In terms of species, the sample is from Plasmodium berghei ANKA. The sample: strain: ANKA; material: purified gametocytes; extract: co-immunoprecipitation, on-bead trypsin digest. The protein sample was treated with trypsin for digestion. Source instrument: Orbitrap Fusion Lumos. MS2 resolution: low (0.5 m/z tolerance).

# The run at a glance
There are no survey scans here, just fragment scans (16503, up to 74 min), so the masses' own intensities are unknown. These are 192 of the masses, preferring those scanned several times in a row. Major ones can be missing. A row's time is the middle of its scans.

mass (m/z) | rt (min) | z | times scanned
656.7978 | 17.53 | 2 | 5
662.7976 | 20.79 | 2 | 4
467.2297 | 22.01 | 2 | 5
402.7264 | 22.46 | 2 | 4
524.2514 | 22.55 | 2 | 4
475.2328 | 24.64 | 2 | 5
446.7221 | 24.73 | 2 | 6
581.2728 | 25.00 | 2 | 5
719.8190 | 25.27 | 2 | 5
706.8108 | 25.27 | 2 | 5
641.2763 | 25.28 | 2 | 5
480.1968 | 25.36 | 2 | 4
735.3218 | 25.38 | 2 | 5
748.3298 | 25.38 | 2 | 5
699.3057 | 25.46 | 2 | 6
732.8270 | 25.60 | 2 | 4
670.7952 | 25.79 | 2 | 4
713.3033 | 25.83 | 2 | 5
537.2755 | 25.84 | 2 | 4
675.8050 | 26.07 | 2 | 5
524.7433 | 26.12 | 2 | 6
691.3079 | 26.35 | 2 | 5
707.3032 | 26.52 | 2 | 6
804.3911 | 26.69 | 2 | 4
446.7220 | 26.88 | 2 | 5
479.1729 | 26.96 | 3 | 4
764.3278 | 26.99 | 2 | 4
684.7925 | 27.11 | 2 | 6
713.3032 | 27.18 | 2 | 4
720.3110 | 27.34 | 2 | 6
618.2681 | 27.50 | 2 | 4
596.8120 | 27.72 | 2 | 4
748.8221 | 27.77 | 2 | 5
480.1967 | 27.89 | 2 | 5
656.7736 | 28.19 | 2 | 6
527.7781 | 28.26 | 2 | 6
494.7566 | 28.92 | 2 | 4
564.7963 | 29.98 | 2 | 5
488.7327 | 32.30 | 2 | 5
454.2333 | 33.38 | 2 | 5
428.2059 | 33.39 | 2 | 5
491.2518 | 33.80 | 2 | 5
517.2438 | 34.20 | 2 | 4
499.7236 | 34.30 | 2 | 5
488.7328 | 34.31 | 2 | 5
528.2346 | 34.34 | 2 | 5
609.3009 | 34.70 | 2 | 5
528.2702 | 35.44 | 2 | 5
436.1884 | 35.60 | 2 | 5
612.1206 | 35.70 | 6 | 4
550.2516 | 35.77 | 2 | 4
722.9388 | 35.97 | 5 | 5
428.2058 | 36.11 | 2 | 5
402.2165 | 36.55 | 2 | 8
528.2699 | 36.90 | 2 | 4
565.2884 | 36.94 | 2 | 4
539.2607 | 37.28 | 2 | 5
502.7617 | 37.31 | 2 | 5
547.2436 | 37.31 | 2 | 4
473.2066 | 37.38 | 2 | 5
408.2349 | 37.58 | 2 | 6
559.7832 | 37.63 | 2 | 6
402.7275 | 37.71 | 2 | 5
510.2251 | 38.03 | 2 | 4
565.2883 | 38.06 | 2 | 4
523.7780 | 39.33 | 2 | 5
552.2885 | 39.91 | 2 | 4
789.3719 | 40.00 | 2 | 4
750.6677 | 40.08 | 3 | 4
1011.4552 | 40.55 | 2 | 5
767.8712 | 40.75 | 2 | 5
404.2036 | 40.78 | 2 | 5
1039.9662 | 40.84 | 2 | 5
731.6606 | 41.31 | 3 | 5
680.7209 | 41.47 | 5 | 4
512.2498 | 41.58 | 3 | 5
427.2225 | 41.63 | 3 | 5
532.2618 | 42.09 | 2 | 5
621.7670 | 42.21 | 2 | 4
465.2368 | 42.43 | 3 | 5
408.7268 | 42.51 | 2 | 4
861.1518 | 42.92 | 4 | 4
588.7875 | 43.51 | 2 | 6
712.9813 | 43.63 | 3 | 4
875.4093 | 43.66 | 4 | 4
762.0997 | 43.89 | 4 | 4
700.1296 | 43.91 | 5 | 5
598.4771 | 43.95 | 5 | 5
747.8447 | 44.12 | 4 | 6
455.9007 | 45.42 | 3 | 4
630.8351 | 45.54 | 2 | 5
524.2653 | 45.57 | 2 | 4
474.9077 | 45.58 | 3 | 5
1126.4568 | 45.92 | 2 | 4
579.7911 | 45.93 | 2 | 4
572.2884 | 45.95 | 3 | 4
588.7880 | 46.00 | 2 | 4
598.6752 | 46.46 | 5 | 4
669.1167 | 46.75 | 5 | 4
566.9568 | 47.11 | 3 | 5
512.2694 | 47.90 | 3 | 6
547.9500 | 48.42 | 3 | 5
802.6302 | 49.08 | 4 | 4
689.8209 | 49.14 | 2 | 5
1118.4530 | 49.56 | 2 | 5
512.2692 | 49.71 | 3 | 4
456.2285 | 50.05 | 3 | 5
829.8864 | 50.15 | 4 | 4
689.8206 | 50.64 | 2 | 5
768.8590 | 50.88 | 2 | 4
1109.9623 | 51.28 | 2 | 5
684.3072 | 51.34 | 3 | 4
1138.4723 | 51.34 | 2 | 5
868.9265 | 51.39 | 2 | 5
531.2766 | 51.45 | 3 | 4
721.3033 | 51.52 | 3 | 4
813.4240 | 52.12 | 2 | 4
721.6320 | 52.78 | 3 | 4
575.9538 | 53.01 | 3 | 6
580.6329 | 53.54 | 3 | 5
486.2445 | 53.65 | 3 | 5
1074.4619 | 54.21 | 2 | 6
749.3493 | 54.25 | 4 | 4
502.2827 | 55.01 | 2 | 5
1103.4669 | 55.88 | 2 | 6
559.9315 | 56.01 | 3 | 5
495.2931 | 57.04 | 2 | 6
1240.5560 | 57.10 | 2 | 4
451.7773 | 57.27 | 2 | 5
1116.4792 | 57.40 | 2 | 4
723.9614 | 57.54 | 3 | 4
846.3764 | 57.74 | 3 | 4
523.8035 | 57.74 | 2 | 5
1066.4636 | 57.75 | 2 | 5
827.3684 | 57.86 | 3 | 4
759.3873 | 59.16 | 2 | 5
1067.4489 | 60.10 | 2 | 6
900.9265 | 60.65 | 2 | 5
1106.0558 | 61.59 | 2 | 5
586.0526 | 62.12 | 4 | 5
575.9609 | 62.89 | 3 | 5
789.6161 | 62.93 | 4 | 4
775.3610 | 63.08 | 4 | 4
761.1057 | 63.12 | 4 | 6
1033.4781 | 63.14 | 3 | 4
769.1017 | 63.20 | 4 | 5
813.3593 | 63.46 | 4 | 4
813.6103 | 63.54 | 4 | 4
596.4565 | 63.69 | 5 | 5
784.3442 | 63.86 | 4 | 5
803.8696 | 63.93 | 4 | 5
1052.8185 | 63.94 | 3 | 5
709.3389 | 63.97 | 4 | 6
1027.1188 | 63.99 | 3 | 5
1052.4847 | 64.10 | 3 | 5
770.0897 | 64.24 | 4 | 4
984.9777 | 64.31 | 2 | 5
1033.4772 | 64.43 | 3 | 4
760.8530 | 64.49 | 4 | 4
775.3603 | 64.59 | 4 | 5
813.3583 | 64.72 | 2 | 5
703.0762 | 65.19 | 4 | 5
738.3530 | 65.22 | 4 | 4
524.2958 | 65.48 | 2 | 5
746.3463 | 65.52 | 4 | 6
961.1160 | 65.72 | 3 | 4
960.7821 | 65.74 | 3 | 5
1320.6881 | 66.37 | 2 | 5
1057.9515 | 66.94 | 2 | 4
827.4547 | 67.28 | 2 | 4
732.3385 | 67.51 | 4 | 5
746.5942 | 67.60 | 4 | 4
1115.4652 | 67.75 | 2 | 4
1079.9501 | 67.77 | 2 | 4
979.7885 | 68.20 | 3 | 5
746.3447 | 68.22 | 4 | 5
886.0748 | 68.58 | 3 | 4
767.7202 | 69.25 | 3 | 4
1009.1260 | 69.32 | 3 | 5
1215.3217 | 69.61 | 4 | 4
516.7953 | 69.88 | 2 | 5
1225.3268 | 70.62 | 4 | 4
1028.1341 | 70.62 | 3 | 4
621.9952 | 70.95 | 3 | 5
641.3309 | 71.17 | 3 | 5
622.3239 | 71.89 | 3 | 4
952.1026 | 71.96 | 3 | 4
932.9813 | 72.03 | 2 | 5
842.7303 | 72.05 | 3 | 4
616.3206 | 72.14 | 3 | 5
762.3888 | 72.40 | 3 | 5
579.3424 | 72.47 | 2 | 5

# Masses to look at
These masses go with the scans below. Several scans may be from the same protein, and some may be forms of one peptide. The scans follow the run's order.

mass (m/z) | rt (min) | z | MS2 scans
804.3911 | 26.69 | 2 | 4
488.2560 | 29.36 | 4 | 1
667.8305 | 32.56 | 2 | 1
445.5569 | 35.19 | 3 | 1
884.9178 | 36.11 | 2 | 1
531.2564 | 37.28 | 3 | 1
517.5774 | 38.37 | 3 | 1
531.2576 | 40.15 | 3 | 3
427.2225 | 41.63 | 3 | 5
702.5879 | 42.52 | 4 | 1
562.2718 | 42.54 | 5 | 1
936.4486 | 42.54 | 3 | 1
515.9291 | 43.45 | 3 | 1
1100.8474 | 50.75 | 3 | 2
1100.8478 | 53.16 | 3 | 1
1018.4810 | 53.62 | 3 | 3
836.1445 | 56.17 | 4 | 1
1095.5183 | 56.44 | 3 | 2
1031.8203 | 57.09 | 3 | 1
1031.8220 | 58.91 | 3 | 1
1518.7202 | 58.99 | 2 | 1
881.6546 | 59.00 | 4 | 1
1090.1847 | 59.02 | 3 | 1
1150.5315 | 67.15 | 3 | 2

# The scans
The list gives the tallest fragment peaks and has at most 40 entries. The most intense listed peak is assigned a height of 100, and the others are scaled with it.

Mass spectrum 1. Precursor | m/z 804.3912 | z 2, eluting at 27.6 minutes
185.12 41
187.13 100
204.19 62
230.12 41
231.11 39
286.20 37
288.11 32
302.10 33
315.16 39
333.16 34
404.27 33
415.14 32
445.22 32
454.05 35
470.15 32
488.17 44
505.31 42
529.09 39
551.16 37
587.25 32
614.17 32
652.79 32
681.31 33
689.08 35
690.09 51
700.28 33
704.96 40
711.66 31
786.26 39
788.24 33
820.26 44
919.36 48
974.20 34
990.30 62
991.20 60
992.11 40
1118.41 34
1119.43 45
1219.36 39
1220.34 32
Annotation:
y1 +K(cam) 204.19
y2 +E 333.16
y3 +A 404.27
y4 +T 505.31
y6 +AE 704.96
y7 +D 820.26
y8 +V 919.36
y9 +A 990.30
y10 +K 1118.41
y11 +T 1219.36
b3 +GET 288.11
b7 689.08
b8 +V 788.24
b10 +DA 974.20
y11 isotope 1220.34
Matches:
  GETTTKAVDAETAEK(cam) (40%)
  GETTTKAVDAETAE(cam)K (35%)
Too few site-determining ions to place the modification firmly.
Source protein: Immunoglobulin G-binding protein G (spg, P06654, Streptococcus sp.), a common contaminant, if the peptide is right

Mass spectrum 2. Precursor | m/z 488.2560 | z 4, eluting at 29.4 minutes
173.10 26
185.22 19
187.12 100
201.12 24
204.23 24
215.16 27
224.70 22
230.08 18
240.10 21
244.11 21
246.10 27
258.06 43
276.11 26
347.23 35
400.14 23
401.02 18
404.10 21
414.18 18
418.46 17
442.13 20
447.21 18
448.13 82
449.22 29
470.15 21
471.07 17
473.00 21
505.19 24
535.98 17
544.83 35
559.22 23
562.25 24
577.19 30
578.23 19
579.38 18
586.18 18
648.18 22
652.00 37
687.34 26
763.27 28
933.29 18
Annotation:
y2 +EK 276.11
y3 +A 347.23
y4 +T 448.13
y4++ 224.70
y5 +E 577.19
y6 +A 648.18
y7 +D 763.27
y9 +AV 933.29
b3 +(cam)-TLK 400.14
b5 +GE 586.18
b10++ 544.83
b12++ +VD 652.00
y2-H2O 258.06
a2 244.11
y5-H2O or b16+++ 559.22
b6 or b13++ 687.34
y4 isotope 449.22
Matches:
  (cam)-TLKGETTTKAVDAETAEK (35%)
  TLK(cam)GETTTKAVDAETAEK (15%)
  TLKGE(cam)TTTKAVDAETAEK (15%)
Too few site-determining ions to place the modification firmly.
Source protein: Immunoglobulin G-binding protein G (spg, P06654, Streptococcus sp.), a common contaminant, if the peptide is right

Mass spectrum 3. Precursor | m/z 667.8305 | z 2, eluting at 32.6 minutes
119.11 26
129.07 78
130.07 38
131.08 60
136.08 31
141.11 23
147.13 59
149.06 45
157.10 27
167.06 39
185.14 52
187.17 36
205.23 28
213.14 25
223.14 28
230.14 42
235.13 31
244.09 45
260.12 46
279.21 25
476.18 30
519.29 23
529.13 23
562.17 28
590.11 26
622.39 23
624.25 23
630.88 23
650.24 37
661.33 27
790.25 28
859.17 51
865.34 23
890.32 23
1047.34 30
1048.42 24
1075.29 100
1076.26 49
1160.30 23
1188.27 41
Annotation:
y1 +K 147.13
y2 +L 260.12
y4 +SE 476.18
y10++ 624.25
b7 859.17
b9 +SE 1075.29
b10 +L 1188.27
y1-H2O 129.07
b9 isotope 1076.26
Matches:
  SDQSRLD(cam)SELK (65%)
Source protein: Keratin, type II cytoskeletal 1 (KRT1, P04264, Homo sapiens) (or a close relative), a common contaminant, if the peptide is right

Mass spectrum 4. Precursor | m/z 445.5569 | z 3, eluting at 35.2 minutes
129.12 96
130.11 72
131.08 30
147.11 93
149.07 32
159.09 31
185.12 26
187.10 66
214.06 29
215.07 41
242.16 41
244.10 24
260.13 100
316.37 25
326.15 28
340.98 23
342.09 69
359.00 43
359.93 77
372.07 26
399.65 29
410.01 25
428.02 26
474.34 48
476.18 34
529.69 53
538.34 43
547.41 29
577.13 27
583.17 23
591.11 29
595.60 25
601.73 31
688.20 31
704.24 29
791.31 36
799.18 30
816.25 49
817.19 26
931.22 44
Annotation:
y1 +K 147.11
y4 +SEL 476.18
y5 +D 591.11
y6 +L 704.24
y8++ +SR 474.34
y10++ +DQ 595.60
b5++ 316.37
y1-H2O 129.12
y2 or b2 260.13
y9++ or b9++ 538.34
Matches:
  (cam)-SDQSRLDSELK (55%)
  SD(cam)QSRLDSELK (15%)
Too few site-determining ions to place the modification firmly.
Source protein: Keratin, type II cytoskeletal 1 (KRT1, P04264, Homo sapiens) (or a close relative), a common contaminant, if the peptide is right

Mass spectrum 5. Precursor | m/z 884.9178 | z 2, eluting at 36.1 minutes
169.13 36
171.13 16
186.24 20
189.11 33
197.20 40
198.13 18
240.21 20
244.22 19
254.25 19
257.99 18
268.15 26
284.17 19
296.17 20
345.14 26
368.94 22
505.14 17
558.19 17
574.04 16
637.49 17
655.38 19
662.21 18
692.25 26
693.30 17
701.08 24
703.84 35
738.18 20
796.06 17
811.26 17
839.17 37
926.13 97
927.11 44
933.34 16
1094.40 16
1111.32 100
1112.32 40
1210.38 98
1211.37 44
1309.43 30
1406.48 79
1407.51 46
Annotation:
y5 692.25
y6 +F 839.17
y7 +S 926.13
y8 +K(cam) 1111.32
y9 +V 1210.38
y10 +V 1309.43
y10++ 655.38
y11 +P 1406.48
y11++ 703.84
b2 +TS 189.11
y8-NH3 1094.40
y12-H2O++ 738.18
b3-H2O 257.99
y7 isotope 927.11
y8 isotope 1112.32
y9 isotope 1211.37
y11 isotope 1407.51
Matches:
  TSSSPVVK(cam)SFNRNEC(cam) (90%)

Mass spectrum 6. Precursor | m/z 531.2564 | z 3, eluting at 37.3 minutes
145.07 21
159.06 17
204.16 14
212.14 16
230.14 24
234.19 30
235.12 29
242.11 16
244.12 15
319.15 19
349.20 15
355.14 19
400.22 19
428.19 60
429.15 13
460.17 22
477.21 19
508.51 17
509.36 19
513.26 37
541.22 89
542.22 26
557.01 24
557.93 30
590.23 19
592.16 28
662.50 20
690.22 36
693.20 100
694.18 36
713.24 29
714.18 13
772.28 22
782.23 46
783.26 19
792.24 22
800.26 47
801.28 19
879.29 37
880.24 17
Annotation:
y2 +SK 234.19
y3 +D 349.20
y4 +Q 477.21
y5 +D 592.16
y6 +T 693.20
y7 +V 792.24
y8 +S 879.29
b4 428.19
b5 +L 541.22
b6 +D(cam) 713.24
b7 +S 800.26
b10++ +VTD 557.93
a2 244.12
a5 513.26
b4 isotope 429.15
b5 isotope 542.22
y6 isotope 694.18
b6 isotope 714.18
b7 isotope 801.28
y8 isotope 880.24
Matches:
  RDGVLD(cam)SVTDQDSK (85%)

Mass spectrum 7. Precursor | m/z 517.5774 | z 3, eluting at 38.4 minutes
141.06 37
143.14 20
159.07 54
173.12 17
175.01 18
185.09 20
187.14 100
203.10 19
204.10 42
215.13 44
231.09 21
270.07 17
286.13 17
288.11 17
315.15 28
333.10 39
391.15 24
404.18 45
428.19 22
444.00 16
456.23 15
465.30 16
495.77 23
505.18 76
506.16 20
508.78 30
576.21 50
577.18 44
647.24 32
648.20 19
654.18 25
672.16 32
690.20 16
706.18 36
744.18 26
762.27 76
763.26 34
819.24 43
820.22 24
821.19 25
Annotation:
y2 +E(cam)K 333.10
y3 +A 404.18
y4 +T 505.18
y5 +A 576.21
y6 +A 647.24
y7 +D 762.27
b2 +GE 187.14
b3 +T 288.11
b7 690.20
y2-H2O 315.15
b3-H2O 270.07
a2 159.07
y4 isotope 506.16
y7 isotope 763.26
Matches:
  GETTTEAVDAATAE(cam)K (65%)
  GETTTEAVDAATAEK(cam) (5%)
Too few site-determining ions to place the modification firmly.
Source protein: Immunoglobulin G-binding protein G (spg, P06654, Streptococcus sp.), a common contaminant, if the peptide is right

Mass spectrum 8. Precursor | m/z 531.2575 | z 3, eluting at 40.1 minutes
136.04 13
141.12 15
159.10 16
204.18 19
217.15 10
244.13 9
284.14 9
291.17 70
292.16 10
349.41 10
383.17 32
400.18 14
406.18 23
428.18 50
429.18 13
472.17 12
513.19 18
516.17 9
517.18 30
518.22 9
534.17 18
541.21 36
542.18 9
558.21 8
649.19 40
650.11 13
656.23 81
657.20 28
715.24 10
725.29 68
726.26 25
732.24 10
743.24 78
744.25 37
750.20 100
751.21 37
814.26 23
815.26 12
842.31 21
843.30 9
Annotation: no ion series assigned
Matches: no peptide assigned

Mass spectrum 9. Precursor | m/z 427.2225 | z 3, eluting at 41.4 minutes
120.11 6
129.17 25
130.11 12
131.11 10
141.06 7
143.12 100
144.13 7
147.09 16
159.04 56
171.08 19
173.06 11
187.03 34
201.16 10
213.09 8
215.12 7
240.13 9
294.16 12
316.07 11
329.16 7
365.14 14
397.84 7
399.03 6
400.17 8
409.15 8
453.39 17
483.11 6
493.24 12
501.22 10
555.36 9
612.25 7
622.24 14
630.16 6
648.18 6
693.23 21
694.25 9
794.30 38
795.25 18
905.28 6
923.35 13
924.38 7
Annotation:
y1 +K 147.09
y2 +F 294.16
y3 +A 365.14
y4 +K 493.24
y5 +E 622.24
y6 +A 693.23
y7 +T 794.30
y8 +E 923.35
y10++ +DA 555.36
b2 +AV 171.08
y8-H2O++ 453.39
a2 143.12
a4 329.16
immonium F 120.11
y6 isotope 694.25
y7 isotope 795.25
y8 isotope 924.38
Matches:
  AVDAETAEKAFK (99%)
Source protein: Immunoglobulin G-binding protein G (spg, P06654, Streptococcus sp.), a common contaminant

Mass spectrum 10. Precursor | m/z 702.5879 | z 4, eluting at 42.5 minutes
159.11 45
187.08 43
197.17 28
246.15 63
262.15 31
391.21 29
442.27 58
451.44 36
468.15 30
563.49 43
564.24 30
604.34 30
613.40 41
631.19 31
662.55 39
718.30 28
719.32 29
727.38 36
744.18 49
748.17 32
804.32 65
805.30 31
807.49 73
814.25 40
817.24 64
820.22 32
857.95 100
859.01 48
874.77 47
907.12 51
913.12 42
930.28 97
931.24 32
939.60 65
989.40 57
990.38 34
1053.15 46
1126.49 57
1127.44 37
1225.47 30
Annotation:
y2 +VK 246.15
y4 +PV 442.27
y8 804.32
y9 +K(cam) 989.40
y10 +H 1126.49
y10++ 564.24
y11 +V 1225.47
y11++ 613.40
y13++ +EV 727.38
y14++ +C(cam) 807.49
y15++ +T 857.95
y16++ +Y 939.60
y19+++ +HNL 748.17
y21+++ +ES 820.22
b2 +AD 187.08
b7 817.24
b8 +L 930.28
y11-H2O++ 604.34
y13-H2O++ 718.30
y13-NH3++ 719.32
y18++ or b17++ 1053.15
y8 isotope 805.30
b8 isotope 931.24
y9 isotope 990.38
y10 isotope 1127.44
Matches:
  ADYESHNLYTC(cam)EVVHK(cam)TSSSPVVK (45%)
  ADYESHNLYTC(cam)EVVH(cam)KTSSSPVVK (45%)
Too few site-determining ions to place the modification firmly.

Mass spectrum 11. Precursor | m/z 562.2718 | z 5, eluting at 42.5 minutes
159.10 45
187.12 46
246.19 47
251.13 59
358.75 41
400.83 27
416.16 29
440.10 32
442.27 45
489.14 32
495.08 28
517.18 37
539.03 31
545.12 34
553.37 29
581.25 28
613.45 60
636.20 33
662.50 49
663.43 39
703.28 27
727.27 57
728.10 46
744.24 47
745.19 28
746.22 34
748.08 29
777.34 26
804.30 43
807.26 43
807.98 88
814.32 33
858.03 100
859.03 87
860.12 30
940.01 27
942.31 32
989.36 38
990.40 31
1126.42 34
Annotation:
y2 +VK 246.19
y4 +PV 442.27
y8 804.30
y10 +H(cam)K 1126.42
y11++ +V 613.45
y13++ +EV 727.27
y14++ +C(cam) 807.26
y15++ +T 858.03
y19+++ 748.08
y20+++ +S 777.34
b2 +AD 187.12
a2 159.10
y7 or b6 703.28
Matches:
  ADYESHNLYTC(cam)EVVH(cam)KTSSSPVVK (45%)
  ADYESHNLYTC(cam)EVVHK(cam)TSSSPVVK (40%)
Too few site-determining ions to place the modification firmly.

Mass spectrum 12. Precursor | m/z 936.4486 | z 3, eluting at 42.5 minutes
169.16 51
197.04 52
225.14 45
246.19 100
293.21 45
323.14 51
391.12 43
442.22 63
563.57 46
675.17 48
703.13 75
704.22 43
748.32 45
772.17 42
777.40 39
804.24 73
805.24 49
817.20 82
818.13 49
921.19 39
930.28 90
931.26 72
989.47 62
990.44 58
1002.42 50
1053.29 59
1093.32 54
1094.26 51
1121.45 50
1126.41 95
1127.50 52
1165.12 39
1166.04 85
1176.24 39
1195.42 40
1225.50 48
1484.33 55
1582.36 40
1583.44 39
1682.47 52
Annotation:
y2 +VK 246.19
y4 +PV 442.22
y8 804.24
y9 +K(cam) 989.47
y10 +H 1126.41
y11 +V 1225.50
y19++ 1121.45
y19+++ 748.32
y20++ +S 1165.12
b6 703.13
b7 +N 817.20
b8 +L 930.28
b9 +Y 1093.32
b16++ 1002.42
y18++ or b17++ 1053.29
b6 isotope 704.22
y8 isotope 805.24
b7 isotope 818.13
y10 isotope 1127.50
Matches:
  ADYESHNLYTC(cam)EVVHK(cam)TSSSPVVK (60%)
  ADYESHNLYTC(cam)EVVH(cam)KTSSSPVVK (30%)
Too few site-determining ions to place the modification firmly.

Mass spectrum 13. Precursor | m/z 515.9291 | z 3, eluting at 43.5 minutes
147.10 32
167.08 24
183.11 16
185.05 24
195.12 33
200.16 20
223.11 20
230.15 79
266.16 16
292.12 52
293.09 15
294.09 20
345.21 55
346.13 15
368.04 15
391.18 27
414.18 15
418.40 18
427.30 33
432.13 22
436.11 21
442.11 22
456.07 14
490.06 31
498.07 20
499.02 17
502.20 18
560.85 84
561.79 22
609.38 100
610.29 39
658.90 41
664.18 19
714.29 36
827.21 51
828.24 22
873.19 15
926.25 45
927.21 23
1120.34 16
Annotation:
y1 +K 147.10
y3 +PT 345.21
y4 +S 432.13
y6 +TM 664.18
y7 +Y 827.21
y8 +V 926.25
y9 +H(cam) 1120.34
y9++ 560.85
y10++ +P 609.38
y11++ +V 658.90
b2 +TQ 230.15
b7++ 442.11
y7++ or y4-H2O 414.18
y7 isotope 828.24
y8 isotope 927.21
Matches:
  TQVPH(cam)VYTMSPTK (90%)

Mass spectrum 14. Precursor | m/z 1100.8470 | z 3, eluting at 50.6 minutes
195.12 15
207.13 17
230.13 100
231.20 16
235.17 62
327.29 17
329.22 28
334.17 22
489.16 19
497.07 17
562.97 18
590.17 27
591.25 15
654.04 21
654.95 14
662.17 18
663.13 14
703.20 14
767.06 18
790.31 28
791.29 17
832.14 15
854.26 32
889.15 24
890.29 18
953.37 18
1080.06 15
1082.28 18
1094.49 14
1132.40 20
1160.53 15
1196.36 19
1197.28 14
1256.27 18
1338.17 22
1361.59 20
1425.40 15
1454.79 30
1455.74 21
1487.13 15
Annotation:
y5 654.04
y6 +I 767.06
y7 +S 854.26
y8 +V 953.37
y9 +E 1082.28
y10 +N 1196.36
y12 +TQ 1425.40
y25++ 1487.13
b2 +TQ 230.13
b3 +V 329.22
b5 +PH 562.97
b6 +V 662.17
b10 1160.53
b25++ 1454.79
a10 1132.40
y10 isotope 1197.28
Matches:
  TQVPHVYTM(ox)SPTKEEMTQNEVSITC(cam)M(ox)VK (85%)
  TQVPHVYTMSPTKEEM(ox)TQNEVSITC(cam)M(ox)VK (10%)
Too few site-determining ions to place the modification firmly.

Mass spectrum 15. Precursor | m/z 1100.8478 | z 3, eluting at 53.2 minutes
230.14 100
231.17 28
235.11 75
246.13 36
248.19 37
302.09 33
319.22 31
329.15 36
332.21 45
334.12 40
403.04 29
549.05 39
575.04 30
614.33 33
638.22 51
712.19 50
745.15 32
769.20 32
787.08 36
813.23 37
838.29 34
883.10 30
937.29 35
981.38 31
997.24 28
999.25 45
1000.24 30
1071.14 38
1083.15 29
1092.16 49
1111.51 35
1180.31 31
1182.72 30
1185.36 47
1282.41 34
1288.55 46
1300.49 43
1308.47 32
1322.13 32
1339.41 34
Annotation:
y2 +VK 246.13
y5 +TC(cam)M 638.22
y7 +SI 838.29
y8 +V 937.29
y11 +QNE 1308.47
y18++ 1071.14
b2 +TQ 230.14
b3 +V 329.15
b17++ 997.24
b20++ +QNE 1182.72
Matches:
  TQVPHVYTM(ox)SPTKEEM(ox)TQNEVSITC(cam)MVK (85%)

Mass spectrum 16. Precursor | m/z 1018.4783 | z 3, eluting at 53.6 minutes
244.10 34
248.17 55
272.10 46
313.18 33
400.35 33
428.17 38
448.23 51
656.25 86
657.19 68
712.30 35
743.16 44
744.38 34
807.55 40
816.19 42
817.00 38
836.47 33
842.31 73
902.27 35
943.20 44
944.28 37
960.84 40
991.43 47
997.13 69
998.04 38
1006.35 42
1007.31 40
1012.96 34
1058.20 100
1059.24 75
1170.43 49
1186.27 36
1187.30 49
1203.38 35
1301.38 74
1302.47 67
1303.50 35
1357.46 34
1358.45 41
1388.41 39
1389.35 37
Annotation:
y2 +TK 248.17
y4 +SL 448.23
y8 836.47
b2 +RD 272.10
b4 +GV 428.17
b6 +LD 656.25
b7 +S 743.16
b8 +V 842.31
b9 +T 943.20
b10 +D 1058.20
b11 +Q 1186.27
b12 +D 1301.38
b13 +S 1388.41
b15++ +KD 816.19
a2 244.10
b10 isotope 1059.24
b12 isotope 1302.47
b13 isotope 1389.35
Matches:
  RDGVLDSVTDQDSKDSTYSM(ox)SSTLSLTK with an M+1 precursor (70%)
  RDGVLDSVTDQ(deam)DSKDSTYSM(ox)SSTLSLTK (15%)
The extra dalton could be deamidation or an isotope peak.

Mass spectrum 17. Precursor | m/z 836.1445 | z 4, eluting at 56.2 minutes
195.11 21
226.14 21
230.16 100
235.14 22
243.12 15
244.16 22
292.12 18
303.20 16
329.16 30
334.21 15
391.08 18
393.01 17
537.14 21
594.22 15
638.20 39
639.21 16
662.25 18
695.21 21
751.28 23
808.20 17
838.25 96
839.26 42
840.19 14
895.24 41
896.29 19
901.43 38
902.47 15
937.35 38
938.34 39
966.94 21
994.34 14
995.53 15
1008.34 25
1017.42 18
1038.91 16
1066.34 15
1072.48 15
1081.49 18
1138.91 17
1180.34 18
Annotation:
y4 537.14
y5 +T 638.20
y6 +I 751.28
y7 +S 838.25
y8 +V 937.35
y9 +E 1066.34
y10 +N 1180.34
b2 +TQ 230.16
b3 +V 329.16
b6 +PHV 662.25
b14++ 808.20
b15++ +E(cam) 901.43
b16++ +M 966.94
b17++ +T 1017.42
b18++ +Q 1081.49
b19++ +N 1138.91
b17-H2O++ 1008.34
b18-H2O++ 1072.48
y5 isotope 639.21
y7 isotope 839.26
Matches:
  TQVPHVYTM(ox)SPTKEE(cam)MTQNEVSITC(cam)MVK (30%)
  TQVPHVYTM(ox)SPTKE(cam)EMTQNEVSITC(cam)MVK (20%)
  TQVPHVYTM(ox)SPTK(cam)EEMTQNEVSITC(cam)MVK (15%)
Too few site-determining ions to place the modification firmly.

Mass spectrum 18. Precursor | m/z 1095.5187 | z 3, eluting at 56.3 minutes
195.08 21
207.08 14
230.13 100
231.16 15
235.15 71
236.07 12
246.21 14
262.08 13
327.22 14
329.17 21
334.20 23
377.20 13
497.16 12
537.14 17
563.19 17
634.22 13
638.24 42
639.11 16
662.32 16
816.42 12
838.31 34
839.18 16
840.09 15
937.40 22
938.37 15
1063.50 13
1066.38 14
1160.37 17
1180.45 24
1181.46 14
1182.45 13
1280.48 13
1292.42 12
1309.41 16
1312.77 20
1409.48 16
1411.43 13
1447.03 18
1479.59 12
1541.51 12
Against scan 14, the neutral mass is about 15.98 Da lighter. Recurring here: scan 14's b2, b3, b5, b6 and b10. Moved by the same mass: that scan's y5 to 638.24, y7 to 838.31, y8 to 937.40, y9 to 1066.38, y10 to 1180.45.
Annotation:
y2 +VK 246.21
y3 +M 377.20
y4 +C(cam) 537.14
y5 +T 638.24
y7 +SI 838.31
y8 +V 937.40
y9 +E 1066.38
y10 +N 1180.45
y12 +TQ 1409.48
b2 +TQ 230.13
b3 +V 329.17
b5 +PH 563.19
b6 +V 662.32
b10 1160.37
b21+++ 816.42
y5 isotope 639.11
y7 isotope 839.18
y10 isotope 1181.46
Matches:
  TQVPHVYTM(ox)SPTKEEMTQNEVSITC(cam)MVK (85%)
  TQVPHVYTMSPTKEEM(ox)TQNEVSITC(cam)MVK (10%)
Too few site-determining ions to place the modification firmly.

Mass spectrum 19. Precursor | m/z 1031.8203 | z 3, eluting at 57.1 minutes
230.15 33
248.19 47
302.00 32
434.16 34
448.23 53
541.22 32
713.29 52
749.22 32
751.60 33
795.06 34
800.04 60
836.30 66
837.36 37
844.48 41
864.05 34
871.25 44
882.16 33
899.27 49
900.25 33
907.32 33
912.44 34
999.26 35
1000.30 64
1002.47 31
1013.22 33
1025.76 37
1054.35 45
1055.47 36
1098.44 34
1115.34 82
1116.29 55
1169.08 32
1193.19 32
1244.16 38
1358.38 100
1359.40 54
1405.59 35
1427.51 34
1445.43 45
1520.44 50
Relative to scan 6, the neutral mass is about 1501.69 Da heavier. Recurring here: that scan's b5, b6 and b7.
Annotation:
y2 +TK 248.19
y4 +SL 448.23
y7 +STL 749.22
y8 +S 836.30
y10 +SM 1054.35
y13 +STY 1405.59
y14 +D 1520.44
b5 541.22
b6 +D(cam) 713.29
b7 +S 800.04
b8 +V 899.27
b9 +T 1000.30
b10 +D 1115.34
b12 +QD 1358.38
b13 +S 1445.43
b13-H2O 1427.51
prec-H2O+++ 1025.76
y8 isotope 837.36
b8 isotope 900.25
y10 isotope 1055.47
b10 isotope 1116.29
b12 isotope 1359.40
Matches:
  RDGVLD(cam)SVTDQDSKDSTYSMSSTLSLTK (80%)
  RD(cam)GVLDSVTDQDSKDSTYSMSSTLSLTK (10%)
Too few site-determining ions to place the modification firmly.

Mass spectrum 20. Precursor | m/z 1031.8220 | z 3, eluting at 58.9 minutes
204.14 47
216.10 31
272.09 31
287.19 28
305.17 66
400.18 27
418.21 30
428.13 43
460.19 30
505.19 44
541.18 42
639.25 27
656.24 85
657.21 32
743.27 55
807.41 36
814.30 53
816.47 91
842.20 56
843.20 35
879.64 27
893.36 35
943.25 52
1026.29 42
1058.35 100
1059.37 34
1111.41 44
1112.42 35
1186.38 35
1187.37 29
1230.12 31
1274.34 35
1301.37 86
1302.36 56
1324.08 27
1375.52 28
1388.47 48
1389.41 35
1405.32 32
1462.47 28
Annotation: no ion series assigned
Matches: unassigned

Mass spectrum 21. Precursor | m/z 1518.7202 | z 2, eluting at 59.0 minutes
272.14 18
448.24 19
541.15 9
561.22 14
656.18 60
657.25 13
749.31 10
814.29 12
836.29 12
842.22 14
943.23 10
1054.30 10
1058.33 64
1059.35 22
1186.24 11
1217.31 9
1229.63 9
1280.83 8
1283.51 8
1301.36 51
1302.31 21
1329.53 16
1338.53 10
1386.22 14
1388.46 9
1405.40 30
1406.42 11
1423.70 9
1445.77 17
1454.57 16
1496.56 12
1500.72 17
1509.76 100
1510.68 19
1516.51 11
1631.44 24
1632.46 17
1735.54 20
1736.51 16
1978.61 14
Annotation:
y4 448.24
y5 +L 561.22
y7 +ST 749.31
y8 +S 836.29
y10 +SM 1054.30
y11 +Y 1217.31
y13 +ST 1405.40
y16 +SKD 1735.54
y18 +QD 1978.61
b2 +RD 272.14
b5 +GVL 541.15
b6 +D 656.18
b8 +SV 842.22
b9 +T 943.23
b10 +D 1058.33
b11 +Q 1186.24
b12 +D 1301.36
b13 +S 1388.46
b14 +K 1516.51
b15 +D 1631.44
b25++ 1338.53
b27++ +LT 1445.77
b12-H2O 1283.51
a8 814.29
prec-H2O++ 1509.76
b6 isotope 657.25
b10 isotope 1059.35
b12 isotope 1302.31
y13 isotope 1406.42
b15 isotope 1632.46
y16 isotope 1736.51
Matches:
  RDGVLDSVTDQDSKDSTYSMSSTLSLTK (99%)

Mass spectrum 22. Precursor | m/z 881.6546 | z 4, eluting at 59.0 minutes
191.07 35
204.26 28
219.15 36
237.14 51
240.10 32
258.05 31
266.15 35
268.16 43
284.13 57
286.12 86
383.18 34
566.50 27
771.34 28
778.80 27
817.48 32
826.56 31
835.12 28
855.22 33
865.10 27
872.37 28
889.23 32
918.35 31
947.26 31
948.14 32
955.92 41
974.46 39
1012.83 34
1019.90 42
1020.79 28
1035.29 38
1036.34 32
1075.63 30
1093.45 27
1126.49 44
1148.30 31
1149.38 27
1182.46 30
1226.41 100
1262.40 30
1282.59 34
Annotation:
y2 +HK 284.13
y3 +V 383.18
y6 +C(cam)EV 771.34
y7 +T 872.37
y8 +Y 1035.29
y9 +L 1148.30
y10 +N 1262.40
y17++ 1075.63
y19++ +LT 1182.46
y20++ +S 1226.41
y21++ +L 1282.59
y22+++ +T 889.23
y24+++ +SS 947.26
y26+++ +SM 1019.90
y2-H2O 266.15
b15-NH3++ or b15-H2O++ 778.80
y18++ or b29+++ 1126.49
y9 isotope 1149.38
Matches:
  DSTYSMSSTLSLTKADYESH(cam)NLYTC(cam)EVVHK (35%)
  DSTYSMSSTLSLTKADYE(cam)SHNLYTC(cam)EVVHK (25%)
  DSTYSMSSTLSLTK(cam)ADYESHNLYTC(cam)EVVHK (10%)
Too few site-determining ions to place the modification firmly.

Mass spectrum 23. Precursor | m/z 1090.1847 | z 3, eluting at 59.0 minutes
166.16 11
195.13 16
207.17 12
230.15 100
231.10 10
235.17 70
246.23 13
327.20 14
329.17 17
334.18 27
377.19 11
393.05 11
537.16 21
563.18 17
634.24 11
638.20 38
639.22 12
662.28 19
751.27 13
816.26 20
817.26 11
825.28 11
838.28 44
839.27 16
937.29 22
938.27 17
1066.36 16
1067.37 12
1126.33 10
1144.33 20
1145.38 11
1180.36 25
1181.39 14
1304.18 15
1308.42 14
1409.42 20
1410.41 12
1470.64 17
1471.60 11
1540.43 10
Compared with scan 18, this peptide measures about 16.00 Da lighter. Shared peaks include that scan's y3, y4, y5, y7, y8, y9, y10 and y12. Moved by the same mass: scan 18's b10 to 1144.33.
Annotation:
y2 +VK 246.23
y3 +M 377.19
y4 +C(cam) 537.16
y5 +T 638.20
y6 +I 751.27
y7 +S 838.28
y8 +V 937.29
y9 +E 1066.36
y10 +N 1180.36
y11 +Q 1308.42
y12 +T 1409.42
y13 +M 1540.43
y22++ 1304.18
b2 +TQ 230.15
b3 +V 329.17
b5 +PH 563.18
b6 +V 662.28
b7 +Y 825.28
b10 +TMS 1144.33
b10-H2O 1126.33
a6 634.24
b13 or y25++ 1470.64
y5 isotope 639.22
y7 isotope 839.27
y9 isotope 1067.37
b10 isotope 1145.38
y10 isotope 1181.39
y12 isotope 1410.41
Matches:
  TQVPHVYTMSPTKEEMTQNEVSITC(cam)MVK (99%)

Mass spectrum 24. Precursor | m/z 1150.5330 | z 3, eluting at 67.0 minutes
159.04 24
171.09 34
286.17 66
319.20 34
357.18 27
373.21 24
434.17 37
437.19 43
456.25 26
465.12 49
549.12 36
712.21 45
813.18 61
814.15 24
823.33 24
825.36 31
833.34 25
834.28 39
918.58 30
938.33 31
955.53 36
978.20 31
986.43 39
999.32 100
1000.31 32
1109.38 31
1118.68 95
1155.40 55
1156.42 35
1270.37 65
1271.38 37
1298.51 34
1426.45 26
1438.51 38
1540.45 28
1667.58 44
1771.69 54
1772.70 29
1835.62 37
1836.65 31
Annotation:
y3 +ATK 319.20
y4 +D 434.17
y5 +D 549.12
y6 +Y 712.21
y7 +T 813.18
y8 +W 999.32
y10 +GV 1155.40
y11 +D 1270.37
y13 +GV 1426.45
y14 +N 1540.45
b2 +AV 171.09
b3 +D 286.17
b4 +A 357.18
b10 986.43
b17++ 955.53
immonium W 159.04
y7 isotope 814.15
y8 isotope 1000.31
y10 isotope 1156.42
y11 isotope 1271.38
Matches:
  AVDAETAEKAFKQYAND(cam)NGVDGVWTYDDATK (15%)
  AVDAETAEKAFK(cam)QYANDNGVDGVWTYDDATK (15%)
Too few site-determining ions to place the modification firmly.
Source protein: Immunoglobulin G-binding protein G (spg, P06654, Streptococcus sp.), a common contaminant, if the peptide is right

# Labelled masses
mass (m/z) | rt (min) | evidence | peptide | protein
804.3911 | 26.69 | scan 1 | GETTTKAVDAETAEK(cam) (only a guess) | spg of Streptococcus sp., a contaminant, if the peptide is right
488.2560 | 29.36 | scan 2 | (cam)-TLKGETTTKAVDAETAEK (only a guess) | spg of Streptococcus sp., a contaminant, if the peptide is right
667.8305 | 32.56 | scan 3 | SDQSRLD(cam)SELK (uncertain) | KRT1 of Homo sapiens (or a close relative), a contaminant, if the peptide is right
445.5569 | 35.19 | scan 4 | (cam)-SDQSRLDSELK (uncertain) | KRT1 of Homo sapiens (or a close relative), a contaminant, if the peptide is right
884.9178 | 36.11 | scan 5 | TSSSPVVK(cam)SFNRNEC(cam) | -
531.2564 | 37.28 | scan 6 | RDGVLD(cam)SVTDQDSK | -
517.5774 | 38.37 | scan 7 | GETTTEAVDAATAE(cam)K (uncertain) | spg of Streptococcus sp., a contaminant, if the peptide is right
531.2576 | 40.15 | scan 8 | not assigned | -
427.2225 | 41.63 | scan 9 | AVDAETAEKAFK | spg of Streptococcus sp., a contaminant
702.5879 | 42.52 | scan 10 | ADYESHNLYTC(cam)EVVHK(cam)TSSSPVVK (site uncertain) | -
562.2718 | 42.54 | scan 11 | ADYESHNLYTC(cam)EVVH(cam)KTSSSPVVK (site uncertain) | -
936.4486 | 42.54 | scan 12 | ADYESHNLYTC(cam)EVVHK(cam)TSSSPVVK (site uncertain) | -
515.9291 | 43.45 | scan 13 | TQVPH(cam)VYTMSPTK | -
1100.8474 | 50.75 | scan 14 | TQVPHVYTM(ox)SPTKEEMTQNEVSITC(cam)M(ox)VK (site uncertain) | -
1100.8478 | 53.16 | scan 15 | TQVPHVYTM(ox)SPTKEEM(ox)TQNEVSITC(cam)MVK | -
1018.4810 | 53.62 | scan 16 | RDGVLDSVTDQDSKDSTYSM(ox)SSTLSLTK with an M+1 precursor (uncertain) | -
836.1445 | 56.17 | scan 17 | TQVPHVYTM(ox)SPTKEE(cam)MTQNEVSITC(cam)MVK (only a guess) | -
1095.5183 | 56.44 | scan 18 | TQVPHVYTM(ox)SPTKEEMTQNEVSITC(cam)MVK (site uncertain) | -
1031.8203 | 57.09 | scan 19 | RDGVLD(cam)SVTDQDSKDSTYSMSSTLSLTK (site uncertain) | -
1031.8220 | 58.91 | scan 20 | not assigned | -
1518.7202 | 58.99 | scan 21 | RDGVLDSVTDQDSKDSTYSMSSTLSLTK | -
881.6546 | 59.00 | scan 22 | DSTYSMSSTLSLTKADYESH(cam)NLYTC(cam)EVVHK (only a guess) | -
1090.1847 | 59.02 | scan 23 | TQVPHVYTMSPTKEEMTQNEVSITC(cam)MVK | -
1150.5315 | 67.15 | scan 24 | AVDAETAEKAFKQYAND(cam)NGVDGVWTYDDATK (only a guess) | spg of Streptococcus sp., a contaminant, if the peptide is right